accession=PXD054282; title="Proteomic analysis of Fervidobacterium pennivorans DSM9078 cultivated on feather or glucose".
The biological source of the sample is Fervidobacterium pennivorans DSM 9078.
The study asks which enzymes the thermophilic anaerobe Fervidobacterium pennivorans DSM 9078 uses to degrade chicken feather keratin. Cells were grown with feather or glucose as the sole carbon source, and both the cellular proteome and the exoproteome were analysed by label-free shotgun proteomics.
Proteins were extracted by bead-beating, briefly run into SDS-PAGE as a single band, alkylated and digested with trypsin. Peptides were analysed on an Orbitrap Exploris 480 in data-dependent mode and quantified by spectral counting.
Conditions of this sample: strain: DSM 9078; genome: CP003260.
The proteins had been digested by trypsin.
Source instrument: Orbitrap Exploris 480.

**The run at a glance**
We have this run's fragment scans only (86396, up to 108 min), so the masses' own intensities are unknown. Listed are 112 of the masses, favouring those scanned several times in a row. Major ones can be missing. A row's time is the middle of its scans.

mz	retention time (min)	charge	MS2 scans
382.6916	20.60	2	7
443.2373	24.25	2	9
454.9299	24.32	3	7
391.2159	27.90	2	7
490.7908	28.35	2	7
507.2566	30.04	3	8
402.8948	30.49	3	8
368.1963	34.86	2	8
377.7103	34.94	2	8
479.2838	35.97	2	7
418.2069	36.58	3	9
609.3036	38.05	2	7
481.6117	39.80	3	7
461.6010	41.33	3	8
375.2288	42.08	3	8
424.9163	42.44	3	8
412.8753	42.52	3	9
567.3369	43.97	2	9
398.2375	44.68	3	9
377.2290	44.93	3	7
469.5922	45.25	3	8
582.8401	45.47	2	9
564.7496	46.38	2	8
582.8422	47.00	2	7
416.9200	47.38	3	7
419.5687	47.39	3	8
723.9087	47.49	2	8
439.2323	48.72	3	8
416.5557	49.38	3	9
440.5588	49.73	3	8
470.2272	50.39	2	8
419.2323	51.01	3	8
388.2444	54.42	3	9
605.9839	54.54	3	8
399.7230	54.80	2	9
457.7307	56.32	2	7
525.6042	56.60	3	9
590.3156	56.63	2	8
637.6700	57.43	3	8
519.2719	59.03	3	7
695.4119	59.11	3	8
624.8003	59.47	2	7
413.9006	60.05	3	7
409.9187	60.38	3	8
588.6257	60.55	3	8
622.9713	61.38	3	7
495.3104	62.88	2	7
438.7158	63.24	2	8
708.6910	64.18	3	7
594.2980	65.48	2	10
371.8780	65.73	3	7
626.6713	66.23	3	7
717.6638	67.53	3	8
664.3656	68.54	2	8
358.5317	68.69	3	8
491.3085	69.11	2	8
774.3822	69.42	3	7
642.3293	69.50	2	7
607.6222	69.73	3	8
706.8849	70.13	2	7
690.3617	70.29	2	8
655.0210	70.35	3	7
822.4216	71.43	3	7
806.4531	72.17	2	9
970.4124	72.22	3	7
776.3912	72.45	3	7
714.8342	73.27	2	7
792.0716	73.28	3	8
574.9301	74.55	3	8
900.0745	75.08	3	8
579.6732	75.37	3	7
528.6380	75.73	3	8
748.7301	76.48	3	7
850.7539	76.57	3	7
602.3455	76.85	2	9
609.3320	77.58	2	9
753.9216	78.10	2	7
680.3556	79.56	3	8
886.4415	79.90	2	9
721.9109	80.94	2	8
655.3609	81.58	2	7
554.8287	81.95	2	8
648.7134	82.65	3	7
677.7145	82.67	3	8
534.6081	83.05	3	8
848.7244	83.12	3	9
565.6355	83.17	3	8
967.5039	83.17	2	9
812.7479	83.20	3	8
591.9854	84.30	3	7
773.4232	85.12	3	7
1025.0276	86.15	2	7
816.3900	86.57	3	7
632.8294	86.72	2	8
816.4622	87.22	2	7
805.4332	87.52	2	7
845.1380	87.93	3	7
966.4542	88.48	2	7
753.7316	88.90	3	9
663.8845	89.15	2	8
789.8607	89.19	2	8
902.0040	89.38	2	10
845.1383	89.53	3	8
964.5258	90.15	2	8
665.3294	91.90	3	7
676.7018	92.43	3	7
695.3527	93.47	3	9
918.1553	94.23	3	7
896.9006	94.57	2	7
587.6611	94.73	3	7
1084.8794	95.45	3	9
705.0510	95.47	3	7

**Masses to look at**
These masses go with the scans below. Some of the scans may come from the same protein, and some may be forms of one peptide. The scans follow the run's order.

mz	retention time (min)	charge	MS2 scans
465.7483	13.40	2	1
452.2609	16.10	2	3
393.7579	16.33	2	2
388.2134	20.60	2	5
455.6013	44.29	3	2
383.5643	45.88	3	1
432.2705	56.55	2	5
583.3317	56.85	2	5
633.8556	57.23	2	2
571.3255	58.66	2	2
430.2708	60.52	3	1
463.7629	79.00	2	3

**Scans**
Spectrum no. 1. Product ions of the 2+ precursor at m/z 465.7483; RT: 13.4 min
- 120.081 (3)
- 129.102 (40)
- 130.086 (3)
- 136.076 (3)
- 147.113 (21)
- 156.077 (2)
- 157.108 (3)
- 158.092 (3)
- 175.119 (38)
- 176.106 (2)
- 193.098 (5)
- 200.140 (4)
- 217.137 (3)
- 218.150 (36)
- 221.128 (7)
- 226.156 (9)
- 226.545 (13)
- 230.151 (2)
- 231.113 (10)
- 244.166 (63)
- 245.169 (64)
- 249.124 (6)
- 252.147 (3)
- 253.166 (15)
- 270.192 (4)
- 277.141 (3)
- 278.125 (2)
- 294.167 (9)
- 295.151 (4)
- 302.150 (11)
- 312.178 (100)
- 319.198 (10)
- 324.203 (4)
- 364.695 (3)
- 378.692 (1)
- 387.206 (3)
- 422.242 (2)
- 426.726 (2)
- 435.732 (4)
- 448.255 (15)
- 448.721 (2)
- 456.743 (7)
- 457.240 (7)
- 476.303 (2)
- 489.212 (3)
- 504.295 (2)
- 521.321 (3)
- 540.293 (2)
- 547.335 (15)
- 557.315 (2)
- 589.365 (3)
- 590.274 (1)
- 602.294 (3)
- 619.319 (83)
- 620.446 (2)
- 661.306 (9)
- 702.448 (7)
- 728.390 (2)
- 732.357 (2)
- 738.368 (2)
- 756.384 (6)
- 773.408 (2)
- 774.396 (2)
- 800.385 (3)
Candidates:
1. LRAYDHR, very high, 99%
Protein: Small ribosomal subunit protein uS10 (rpsJ, H9UD98)
Fragment annotation:
312.18	y2
619.32	b5
175.12	y1
253.17	b2-NH3
294.17	y2-H2O
661.31	y5
457.24	prec-NH3^2+
456.74	prec-H2O^2+
756.38	b6
295.15	y2-NH3
324.20	b3-NH3
270.19	b2
157.11	y1-H2O
602.29	b5-NH3
136.08	Imm-Y
158.09	y1-NH3
800.39	y6-NH3
504.30	b4
738.37	b6-H2O
590.27	y4
378.69	b6^2+

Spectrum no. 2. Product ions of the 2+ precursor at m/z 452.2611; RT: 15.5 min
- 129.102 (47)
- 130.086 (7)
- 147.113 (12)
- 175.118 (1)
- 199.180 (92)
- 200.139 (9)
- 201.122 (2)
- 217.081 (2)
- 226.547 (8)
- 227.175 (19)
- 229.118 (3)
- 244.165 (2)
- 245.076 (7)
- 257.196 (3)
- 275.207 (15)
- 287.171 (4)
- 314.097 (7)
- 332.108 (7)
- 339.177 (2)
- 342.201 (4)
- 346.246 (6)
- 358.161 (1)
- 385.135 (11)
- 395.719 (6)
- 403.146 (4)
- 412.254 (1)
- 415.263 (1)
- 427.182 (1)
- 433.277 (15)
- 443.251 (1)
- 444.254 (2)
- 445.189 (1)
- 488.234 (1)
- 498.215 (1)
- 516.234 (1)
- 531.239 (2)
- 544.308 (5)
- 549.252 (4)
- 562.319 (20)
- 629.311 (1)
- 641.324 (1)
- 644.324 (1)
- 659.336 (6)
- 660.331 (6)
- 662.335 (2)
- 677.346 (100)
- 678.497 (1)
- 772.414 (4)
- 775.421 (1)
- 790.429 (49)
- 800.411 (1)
Candidates:
1. LLDESAKK, very high, 99%
Protein: Small ribosomal subunit protein uS10 (rpsJ, H9UD98)
Fragment annotation:
677.35	y6
199.18	a2
790.43	y7
129.10	y1-H2O
562.32	y5
227.18	b2
275.21	y2
433.28	y4
147.11	y1
200.14	int. AK
314.10	int. DES-H2O
245.08	int. DE
332.11	int. DES
130.09	y1-NH3
659.34	y6-H2O
395.72	y7^2+
346.25	y3
544.31	y5-H2O
287.17	int. SAK
342.20	b3
403.15	int. DESA
772.41	y7-H2O
229.12	int. LD
257.20	y2-H2O
339.18	y6^2+
217.08	int. ES
201.12	int. LD-CO
445.19	int. LDES
415.26	y4-H2O
358.16	int. LDE
443.25	prec-H2O^2+
629.31	b6

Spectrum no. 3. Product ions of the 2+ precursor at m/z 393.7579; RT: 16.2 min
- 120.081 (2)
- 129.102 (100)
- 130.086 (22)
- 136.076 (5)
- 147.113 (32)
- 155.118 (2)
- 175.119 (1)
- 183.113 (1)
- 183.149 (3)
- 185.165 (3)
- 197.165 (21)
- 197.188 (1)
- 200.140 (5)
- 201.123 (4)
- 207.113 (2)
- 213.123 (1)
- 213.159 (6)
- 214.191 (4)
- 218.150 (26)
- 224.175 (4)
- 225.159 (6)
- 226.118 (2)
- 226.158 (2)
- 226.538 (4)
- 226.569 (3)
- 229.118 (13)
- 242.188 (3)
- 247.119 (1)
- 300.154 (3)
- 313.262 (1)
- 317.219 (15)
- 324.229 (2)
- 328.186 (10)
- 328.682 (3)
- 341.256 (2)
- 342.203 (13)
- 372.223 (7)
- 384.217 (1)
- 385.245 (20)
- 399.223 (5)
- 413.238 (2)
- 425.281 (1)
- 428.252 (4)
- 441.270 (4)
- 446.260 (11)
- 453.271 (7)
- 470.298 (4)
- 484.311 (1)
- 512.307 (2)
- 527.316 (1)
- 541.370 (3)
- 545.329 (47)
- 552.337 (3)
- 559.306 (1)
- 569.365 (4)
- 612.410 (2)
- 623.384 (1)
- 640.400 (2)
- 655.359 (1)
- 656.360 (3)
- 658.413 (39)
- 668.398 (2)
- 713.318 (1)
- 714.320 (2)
Candidates:
1. KIVEVAK, very high, 99%
Protein: Small ribosomal subunit protein uS10 (rpsJ, H9UD98)
Fragment annotation:
129.10	y1-H2O
545.33	y5
658.41	y6
147.11	y1
218.15	y2
130.09	y1-NH3
385.25	prec-NH3^2+
317.22	y3
229.12	int. VE
342.20	int. IVE
446.26	y4
328.19	int. VEV
453.27	b4-NH3
225.16	b2-NH3
213.16	int. IV
399.22	int. VEVA
200.14	y2-H2O
441.27	int. IVEV
569.37	b5
428.25	y4-H2O
470.30	b4
224.18	b2-H2O
201.12	y2-NH3
214.19	a2
300.15	int. EVA
185.17	int. IV-CO
552.34	b5-NH3
541.37	a5
242.19	b2
640.40	b6
612.41	a6
324.23	b3-NH3
341.26	b3
313.26	a3
527.32	y5-H2O

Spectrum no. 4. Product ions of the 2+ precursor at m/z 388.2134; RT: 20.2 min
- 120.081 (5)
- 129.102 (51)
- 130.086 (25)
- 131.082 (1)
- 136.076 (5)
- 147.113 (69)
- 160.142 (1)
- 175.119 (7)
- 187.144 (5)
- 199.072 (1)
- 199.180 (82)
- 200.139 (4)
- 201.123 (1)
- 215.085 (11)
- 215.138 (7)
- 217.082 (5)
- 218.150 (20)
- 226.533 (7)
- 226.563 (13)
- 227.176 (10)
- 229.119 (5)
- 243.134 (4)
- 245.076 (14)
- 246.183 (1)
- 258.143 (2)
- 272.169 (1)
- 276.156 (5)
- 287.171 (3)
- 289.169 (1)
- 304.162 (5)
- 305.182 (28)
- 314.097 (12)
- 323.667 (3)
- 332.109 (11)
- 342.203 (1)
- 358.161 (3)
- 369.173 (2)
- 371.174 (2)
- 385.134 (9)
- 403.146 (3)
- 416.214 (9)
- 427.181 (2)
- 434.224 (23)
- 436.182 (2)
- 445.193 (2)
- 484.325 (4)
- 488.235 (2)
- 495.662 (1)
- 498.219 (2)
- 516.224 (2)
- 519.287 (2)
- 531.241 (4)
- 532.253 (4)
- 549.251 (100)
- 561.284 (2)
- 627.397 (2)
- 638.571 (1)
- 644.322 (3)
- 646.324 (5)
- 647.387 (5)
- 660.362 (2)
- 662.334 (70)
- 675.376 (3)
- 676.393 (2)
Compared with scan 2, the neutral mass is about 128.10 Da lighter. The peaks in common include scan 2's b2, b3 and y1. Moved by the same mass: scan 2's y3 to 218.15 (y2 here), y4 to 305.18 (y3 here), y5 to 434.22 (y4 here), y6 to 549.25 (y5 here), y7 to 662.33 (y6 here).
Candidates:
1. LLDESAK, very high, 99%
Protein: Small ribosomal subunit protein uS10 (rpsJ, H9UD98)
Fragment annotation:
549.25	y5
199.18	a2
662.33	y6
147.11	y1
129.10	y1-H2O
305.18	y3
130.09	y1-NH3
434.22	y4
218.15	y2
245.08	int. DE
314.10	int. DES-H2O
332.11	int. DES
227.18	b2
416.21	y4-H2O
229.12	int. LD
217.08	int. ES
200.14	y2-H2O
531.24	y5-H2O
403.15	int. DESA
287.17	y3-H2O
644.32	y6-H2O
358.16	int. LDE
445.19	int. LDES
199.07	int. ES-H2O
201.12	y2-NH3
342.20	b3

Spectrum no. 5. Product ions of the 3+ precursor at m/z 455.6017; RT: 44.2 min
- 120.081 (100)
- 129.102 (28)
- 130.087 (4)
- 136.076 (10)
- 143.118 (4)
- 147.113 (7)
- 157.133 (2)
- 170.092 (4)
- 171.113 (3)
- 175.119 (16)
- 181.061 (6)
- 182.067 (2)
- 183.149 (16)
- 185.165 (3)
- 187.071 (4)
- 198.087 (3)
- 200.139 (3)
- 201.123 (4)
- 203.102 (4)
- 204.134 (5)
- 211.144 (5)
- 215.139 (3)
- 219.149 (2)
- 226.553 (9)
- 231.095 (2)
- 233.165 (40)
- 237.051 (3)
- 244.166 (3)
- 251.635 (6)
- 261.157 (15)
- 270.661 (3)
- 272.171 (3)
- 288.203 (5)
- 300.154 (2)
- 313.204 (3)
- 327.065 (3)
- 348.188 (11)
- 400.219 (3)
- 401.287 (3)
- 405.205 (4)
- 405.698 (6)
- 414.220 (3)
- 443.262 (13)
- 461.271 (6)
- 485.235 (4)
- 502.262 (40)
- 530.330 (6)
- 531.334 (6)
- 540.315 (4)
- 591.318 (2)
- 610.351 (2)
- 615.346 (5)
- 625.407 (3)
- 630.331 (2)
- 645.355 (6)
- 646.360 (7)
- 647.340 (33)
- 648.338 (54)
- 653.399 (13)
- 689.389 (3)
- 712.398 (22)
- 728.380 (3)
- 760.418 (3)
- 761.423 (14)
Candidates:
1. AKVSGPIPLPTER, very high, 99%
Protein: Small ribosomal subunit protein uS10 (rpsJ, H9UD98)
Fragment annotation:
502.26	y4
712.40	y6
175.12	y1
653.40	b7
443.26	b5
348.19	y6-NH3^2+
251.64	y4^2+
615.35	y5
405.21	y3
540.32	b6
485.24	y4-NH3
270.66	b6^2+
200.14	b2
625.41	a7

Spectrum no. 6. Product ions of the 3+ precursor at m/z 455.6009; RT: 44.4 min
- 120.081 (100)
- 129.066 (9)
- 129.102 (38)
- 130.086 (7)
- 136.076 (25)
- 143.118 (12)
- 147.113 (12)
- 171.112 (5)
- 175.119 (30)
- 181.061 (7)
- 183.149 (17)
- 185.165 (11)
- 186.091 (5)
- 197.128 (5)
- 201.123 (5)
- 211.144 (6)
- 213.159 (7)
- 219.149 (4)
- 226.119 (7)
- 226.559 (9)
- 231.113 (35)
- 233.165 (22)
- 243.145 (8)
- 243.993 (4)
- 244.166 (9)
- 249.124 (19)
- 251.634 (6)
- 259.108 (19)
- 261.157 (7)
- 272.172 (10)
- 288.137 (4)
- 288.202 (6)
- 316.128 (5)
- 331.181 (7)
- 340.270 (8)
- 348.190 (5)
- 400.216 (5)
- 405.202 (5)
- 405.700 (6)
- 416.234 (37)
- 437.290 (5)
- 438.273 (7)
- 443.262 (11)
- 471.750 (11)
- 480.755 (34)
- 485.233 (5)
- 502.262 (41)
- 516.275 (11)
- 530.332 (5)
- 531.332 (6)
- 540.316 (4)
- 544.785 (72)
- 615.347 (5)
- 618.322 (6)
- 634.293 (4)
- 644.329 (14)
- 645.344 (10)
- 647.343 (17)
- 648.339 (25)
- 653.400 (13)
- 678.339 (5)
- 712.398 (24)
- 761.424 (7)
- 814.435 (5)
The same precursor as scan 5 and at about the same time. Shared peaks include that scan's b5, b6, b7, y1, y4, y4^2+, y5 and y6.
Candidates:
1. AKVSGPIPLPTER, very high, 98%
Protein: Small ribosomal subunit protein uS10 (rpsJ, H9UD98)
Fragment annotation:
502.26	y4
175.12	y1
712.40	y6
653.40	b7
443.26	b5
251.63	y4^2+
485.23	y4-NH3
348.19	y6-NH3^2+
615.35	y5
540.32	b6

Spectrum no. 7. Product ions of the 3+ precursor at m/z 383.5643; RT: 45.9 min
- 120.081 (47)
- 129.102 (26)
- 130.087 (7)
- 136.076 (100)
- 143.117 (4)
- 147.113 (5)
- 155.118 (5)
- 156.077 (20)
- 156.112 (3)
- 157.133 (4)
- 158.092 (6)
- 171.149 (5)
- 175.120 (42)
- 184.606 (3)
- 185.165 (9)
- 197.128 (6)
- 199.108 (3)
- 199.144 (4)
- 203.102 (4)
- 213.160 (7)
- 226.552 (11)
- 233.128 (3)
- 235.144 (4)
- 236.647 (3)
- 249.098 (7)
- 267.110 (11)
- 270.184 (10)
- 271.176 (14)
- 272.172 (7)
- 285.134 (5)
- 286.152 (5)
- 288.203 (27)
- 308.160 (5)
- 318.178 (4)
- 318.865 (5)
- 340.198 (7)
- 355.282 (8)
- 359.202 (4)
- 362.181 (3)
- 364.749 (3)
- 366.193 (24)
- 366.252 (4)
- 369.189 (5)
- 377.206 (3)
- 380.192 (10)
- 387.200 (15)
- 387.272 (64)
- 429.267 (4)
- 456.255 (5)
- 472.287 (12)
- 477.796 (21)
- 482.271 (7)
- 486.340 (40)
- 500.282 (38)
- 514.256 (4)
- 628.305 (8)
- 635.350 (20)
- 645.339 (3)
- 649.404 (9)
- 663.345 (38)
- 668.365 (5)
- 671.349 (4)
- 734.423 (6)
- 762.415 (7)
Candidates:
1. ERTLYVVLR, very high, 99%
Protein: Small ribosomal subunit protein uS10 (rpsJ, H9UD98)
Fragment annotation:
136.08	Imm-Y
387.27	y3
175.12	y1
486.34	y4
500.28	b4
663.35	b5
288.20	y2
635.35	a5
387.20	b3
271.18	y2-NH3
472.29	a4
649.40	y5
185.17	int. VL-CO
482.27	b4-H2O
213.16	int. VL
762.42	b6
734.42	a6
158.09	y1-NH3
369.19	b3-H2O
171.15	int. VV-CO
286.15	b2
199.14	int. VV
359.20	a3
645.34	b5-H2O

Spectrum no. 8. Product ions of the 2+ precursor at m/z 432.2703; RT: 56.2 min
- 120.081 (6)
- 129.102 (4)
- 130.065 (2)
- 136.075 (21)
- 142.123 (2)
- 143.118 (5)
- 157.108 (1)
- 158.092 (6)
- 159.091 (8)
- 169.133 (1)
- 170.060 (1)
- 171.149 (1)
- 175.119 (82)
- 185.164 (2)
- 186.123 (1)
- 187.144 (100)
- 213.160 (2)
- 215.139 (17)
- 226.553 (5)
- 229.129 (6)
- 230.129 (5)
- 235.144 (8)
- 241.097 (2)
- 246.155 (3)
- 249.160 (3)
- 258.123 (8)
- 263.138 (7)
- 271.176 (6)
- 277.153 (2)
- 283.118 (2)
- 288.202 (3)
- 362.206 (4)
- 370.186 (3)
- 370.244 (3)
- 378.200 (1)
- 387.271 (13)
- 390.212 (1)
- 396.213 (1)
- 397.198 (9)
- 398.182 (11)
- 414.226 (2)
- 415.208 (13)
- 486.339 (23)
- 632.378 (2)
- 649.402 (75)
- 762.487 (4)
Relative to scan 7, this peptide measures about 285.15 Da lighter. Recurring here: that scan's y1, y2, y3, y4 and y5. Moved by the same mass: that scan's b4 to 215.14 (b2 here), b5 to 378.20 (b3 here).
Candidates:
1. TLYVVLR, very high, 99%
Protein: Small ribosomal subunit protein uS10 (rpsJ, H9UD98)
Fragment annotation:
187.14	a2
175.12	y1
649.40	y5
486.34	y4
136.08	Imm-Y
215.14	b2
387.27	y3
235.14	int. YV-CO
263.14	int. YV
271.18	y2-NH3
158.09	y1-NH3
762.49	y6
362.21	int. YVV
370.24	y3-NH3
288.20	y2
249.16	int. LY-CO
213.16	int. VL
632.38	y5-NH3
185.16	int. VL-CO
277.15	int. LY
157.11	y1-H2O
378.20	b3

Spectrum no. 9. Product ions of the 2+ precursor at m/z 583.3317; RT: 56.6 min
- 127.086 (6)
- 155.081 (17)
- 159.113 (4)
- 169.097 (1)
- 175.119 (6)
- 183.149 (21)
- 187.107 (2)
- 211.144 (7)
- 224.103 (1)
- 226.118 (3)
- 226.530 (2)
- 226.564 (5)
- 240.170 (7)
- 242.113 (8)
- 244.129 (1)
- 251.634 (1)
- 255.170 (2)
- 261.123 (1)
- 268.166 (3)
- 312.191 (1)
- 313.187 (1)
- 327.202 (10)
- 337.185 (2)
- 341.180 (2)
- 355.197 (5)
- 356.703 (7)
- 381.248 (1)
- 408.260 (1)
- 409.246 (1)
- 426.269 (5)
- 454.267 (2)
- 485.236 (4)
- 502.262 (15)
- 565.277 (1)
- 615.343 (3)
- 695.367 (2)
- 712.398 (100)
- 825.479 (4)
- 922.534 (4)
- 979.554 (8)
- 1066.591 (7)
Against scan 6, this peptide measures about 199.13 Da lighter. The peaks in common include that scan's y1, y4, y5 and y6. Shifted by that mass: that scan's b5 to 244.13 (b3 here), b6 to 341.18 (b4 here), b7 to 454.27 (b5 here).
Candidates:
1. VSGPIPLPTER, very high, 99%
Protein: Small ribosomal subunit protein uS10 (rpsJ, H9UD98)
Fragment annotation:
712.40	y6
183.15	int. PI-CO
155.08	int. GP
502.26	y4
979.55	y9
242.11	int. SGP
211.14	int. PI
356.70	y6^2+
1066.59	y10
175.12	y1
127.09	int. GP-CO
426.27	a5
355.20	int. SGPI
825.48	y7
485.24	y4-NH3
922.53	y8
159.11	a2
268.17	int. GPI
615.34	y5
226.12	b3-H2O
187.11	b2
341.18	b4
695.37	y6-NH3
454.27	b5
244.13	b3
313.19	a4
169.10	b2-H2O
409.25	int. PLPT
224.10	int. SGP-H2O
312.19	int. LPT

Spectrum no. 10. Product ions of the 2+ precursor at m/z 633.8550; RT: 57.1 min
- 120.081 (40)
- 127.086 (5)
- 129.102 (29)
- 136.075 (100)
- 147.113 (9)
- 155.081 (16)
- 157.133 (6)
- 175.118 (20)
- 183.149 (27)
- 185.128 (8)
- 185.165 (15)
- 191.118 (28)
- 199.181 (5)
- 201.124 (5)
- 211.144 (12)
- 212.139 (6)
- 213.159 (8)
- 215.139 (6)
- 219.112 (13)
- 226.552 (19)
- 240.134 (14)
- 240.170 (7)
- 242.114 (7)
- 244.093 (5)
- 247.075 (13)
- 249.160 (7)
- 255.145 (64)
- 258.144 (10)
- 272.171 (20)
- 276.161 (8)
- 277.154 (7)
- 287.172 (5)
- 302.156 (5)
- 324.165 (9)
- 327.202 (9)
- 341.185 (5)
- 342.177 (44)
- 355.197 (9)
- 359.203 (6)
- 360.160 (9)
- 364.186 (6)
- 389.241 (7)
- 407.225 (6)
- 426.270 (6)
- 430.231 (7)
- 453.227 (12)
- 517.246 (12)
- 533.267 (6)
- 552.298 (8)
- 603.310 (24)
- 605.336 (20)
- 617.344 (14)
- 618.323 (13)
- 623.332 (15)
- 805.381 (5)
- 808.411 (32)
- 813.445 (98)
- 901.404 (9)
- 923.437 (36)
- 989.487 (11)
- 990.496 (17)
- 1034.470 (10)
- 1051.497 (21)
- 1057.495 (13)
Candidates:
1. VSGPIPLPTERT, low, 45%
Protein: Small ribosomal subunit protein uS10 (rpsJ, H9UD98), if the peptide is right
Fragment annotation:
813.45	y7
603.31	y5
407.23	y7^2+
341.19	b4

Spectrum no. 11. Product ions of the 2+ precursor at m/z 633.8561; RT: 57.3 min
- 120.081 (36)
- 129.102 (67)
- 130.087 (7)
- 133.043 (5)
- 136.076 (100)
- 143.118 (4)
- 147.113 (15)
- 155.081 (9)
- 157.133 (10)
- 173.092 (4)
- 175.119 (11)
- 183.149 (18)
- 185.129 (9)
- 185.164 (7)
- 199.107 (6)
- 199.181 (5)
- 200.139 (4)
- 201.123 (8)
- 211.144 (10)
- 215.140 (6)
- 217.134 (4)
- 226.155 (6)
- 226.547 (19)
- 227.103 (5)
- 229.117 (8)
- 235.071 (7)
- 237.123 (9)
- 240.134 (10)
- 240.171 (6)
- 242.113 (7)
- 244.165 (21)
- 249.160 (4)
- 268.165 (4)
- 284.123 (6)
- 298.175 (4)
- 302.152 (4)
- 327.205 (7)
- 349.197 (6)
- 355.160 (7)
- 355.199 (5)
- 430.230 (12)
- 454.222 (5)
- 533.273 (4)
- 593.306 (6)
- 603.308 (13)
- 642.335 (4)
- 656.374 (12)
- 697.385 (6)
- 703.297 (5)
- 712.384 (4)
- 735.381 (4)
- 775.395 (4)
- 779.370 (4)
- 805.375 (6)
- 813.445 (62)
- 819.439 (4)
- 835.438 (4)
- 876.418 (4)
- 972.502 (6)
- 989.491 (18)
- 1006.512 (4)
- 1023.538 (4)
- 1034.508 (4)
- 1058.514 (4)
Candidates:
1. VSGPIPLPTERT, low, 45%
Protein: Small ribosomal subunit protein uS10 (rpsJ, H9UD98), if the peptide is right
Fragment annotation:
813.45	y7
603.31	y5

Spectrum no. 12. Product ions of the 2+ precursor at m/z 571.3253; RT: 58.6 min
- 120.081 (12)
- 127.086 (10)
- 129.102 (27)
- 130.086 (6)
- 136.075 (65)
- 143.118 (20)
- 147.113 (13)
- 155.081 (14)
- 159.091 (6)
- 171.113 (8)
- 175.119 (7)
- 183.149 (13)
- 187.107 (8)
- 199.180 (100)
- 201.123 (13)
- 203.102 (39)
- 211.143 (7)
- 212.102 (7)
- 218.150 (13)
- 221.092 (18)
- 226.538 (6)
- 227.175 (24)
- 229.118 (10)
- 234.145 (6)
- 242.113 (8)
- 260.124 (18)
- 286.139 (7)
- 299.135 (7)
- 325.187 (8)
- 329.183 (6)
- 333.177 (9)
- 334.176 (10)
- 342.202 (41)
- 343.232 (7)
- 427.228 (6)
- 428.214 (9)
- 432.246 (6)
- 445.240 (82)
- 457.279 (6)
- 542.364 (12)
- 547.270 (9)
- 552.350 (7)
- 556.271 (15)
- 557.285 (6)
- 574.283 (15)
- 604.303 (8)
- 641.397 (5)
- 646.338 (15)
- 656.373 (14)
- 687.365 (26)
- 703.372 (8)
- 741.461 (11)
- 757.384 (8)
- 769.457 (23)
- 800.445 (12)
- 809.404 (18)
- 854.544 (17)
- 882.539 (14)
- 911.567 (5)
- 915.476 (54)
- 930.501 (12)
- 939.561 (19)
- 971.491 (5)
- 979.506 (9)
Candidates:
1. LIDIIEPNSK, very high, 99%
Protein: Small ribosomal subunit protein uS10 (rpsJ, H9UD98)
Fragment annotation:
199.18	a2
445.24	y4
915.48	y8
342.20	b3
129.10	y1-H2O
687.37	y6
227.18	b2
556.27	y5-H2O
574.28	y5
147.11	y1
800.45	y7
428.21	y4-NH3
299.14	int. PNS
130.09	y1-NH3
234.15	y2
427.23	y4-H2O
Probable second peptide in the scan: YGLYVDVDAK, 2+, precursor 571.79. Ions: y2 218.15, b2 221.09, y3 333.18, b3 334.18, y4 432.25, y5 547.27, y6 646.34, y7 809.40, y9 979.51

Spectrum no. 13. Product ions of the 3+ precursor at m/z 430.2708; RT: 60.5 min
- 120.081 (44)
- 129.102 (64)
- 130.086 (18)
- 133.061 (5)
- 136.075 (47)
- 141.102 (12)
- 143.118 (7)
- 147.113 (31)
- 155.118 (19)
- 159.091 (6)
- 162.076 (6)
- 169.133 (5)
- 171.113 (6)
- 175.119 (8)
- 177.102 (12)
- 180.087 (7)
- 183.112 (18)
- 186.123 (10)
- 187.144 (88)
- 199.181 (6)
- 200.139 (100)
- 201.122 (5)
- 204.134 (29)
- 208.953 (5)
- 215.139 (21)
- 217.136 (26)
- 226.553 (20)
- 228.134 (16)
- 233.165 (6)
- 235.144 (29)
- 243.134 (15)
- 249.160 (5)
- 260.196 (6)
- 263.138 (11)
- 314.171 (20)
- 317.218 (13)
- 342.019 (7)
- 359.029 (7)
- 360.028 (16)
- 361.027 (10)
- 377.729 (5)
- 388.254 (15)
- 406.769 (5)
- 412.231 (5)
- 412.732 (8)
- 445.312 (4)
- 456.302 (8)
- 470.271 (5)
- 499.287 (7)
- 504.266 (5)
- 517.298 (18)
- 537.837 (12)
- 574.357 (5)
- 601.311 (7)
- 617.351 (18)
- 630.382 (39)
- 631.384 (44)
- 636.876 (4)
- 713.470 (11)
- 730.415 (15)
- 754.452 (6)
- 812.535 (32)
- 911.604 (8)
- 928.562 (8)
Compared with scan 8, the neutral mass is about 425.26 Da heavier. Shared peaks include scan 8's b2. Shifted by that mass: scan 8's y2 to 713.47 (y6 here), y3 to 812.54 (y7 here), y4 to 911.60 (y8 here).
Candidates:
1. TLYVVLRSPLK, very high, 99%
Protein: Small ribosomal subunit protein uS10 (rpsJ, H9UD98)
Fragment annotation:
187.14	a2
129.10	y1-H2O
136.08	Imm-Y
812.54	y7
147.11	y1
215.14	b2
130.09	y1-NH3
537.84	y9^2+
713.47	y6
911.60	y8
456.30	y8^2+
260.20	y2
406.77	y7^2+

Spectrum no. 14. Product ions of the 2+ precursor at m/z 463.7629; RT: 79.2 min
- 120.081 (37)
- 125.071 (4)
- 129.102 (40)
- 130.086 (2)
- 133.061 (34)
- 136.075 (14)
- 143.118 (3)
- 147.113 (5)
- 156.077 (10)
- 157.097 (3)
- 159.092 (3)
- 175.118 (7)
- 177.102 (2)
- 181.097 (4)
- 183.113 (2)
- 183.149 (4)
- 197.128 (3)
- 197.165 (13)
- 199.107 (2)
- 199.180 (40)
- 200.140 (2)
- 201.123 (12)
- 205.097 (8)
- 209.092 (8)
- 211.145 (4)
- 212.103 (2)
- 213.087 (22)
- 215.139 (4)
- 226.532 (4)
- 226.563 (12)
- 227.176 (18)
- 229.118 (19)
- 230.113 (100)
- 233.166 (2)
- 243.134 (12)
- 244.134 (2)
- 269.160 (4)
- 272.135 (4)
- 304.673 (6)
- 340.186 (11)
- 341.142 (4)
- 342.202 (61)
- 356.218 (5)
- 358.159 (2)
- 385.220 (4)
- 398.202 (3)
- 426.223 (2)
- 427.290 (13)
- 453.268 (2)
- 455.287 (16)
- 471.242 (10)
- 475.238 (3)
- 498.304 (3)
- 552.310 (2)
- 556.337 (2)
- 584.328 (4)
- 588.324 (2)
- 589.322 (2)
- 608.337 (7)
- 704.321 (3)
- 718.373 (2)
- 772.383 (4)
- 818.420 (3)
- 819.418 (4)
Compared with scan 12, this peptide measures about 215.12 Da lighter. The peaks in common include scan 12's b2 and b3. Shifted by that mass: scan 12's y4 to 230.11 (y2 here).
Candidates:
1. LIDIIEPN, high, 95%
Protein: Small ribosomal subunit protein uS10 (rpsJ, H9UD98)
Fragment annotation:
230.11	y2
342.20	b3
199.18	a2
133.06	y1
213.09	y2-NH3
229.12	int. ID
227.18	b2
455.29	b4
427.29	a4
201.12	int. ID-CO
243.13	int. IE
340.19	int. IEP
471.24	int. DIIE
356.22	int. IIE
341.14	y3-H2O
215.14	int. IE-CO
453.27	int. IIEP
212.10	y2-H2O

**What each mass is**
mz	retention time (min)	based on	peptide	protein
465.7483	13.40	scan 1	LRAYDHR	rpsJ
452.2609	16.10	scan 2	LLDESAKK	rpsJ
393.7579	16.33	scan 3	KIVEVAK	rpsJ
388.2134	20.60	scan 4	LLDESAK	rpsJ
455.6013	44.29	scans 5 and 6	AKVSGPIPLPTER	rpsJ
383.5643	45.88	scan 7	ERTLYVVLR	rpsJ
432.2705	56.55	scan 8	TLYVVLR	rpsJ
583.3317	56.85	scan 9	VSGPIPLPTER	rpsJ
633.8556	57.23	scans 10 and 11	VSGPIPLPTERT (only a guess)	rpsJ, if the peptide is right
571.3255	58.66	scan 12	LIDIIEPNSK	rpsJ
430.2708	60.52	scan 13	TLYVVLRSPLK	rpsJ
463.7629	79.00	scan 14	LIDIIEPN	rpsJ

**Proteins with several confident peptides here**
- Scans 1, 2, 3, 4, 5, 6, 7, 8, 9, 12, 13 and 14: 11 peptides of Small ribosomal subunit protein uS10 (rpsJ, H9UD98). These scans cover residues 10-30, 34-57 and 73-82 of its 102 residues. Scans 10 and 11 may belong here too.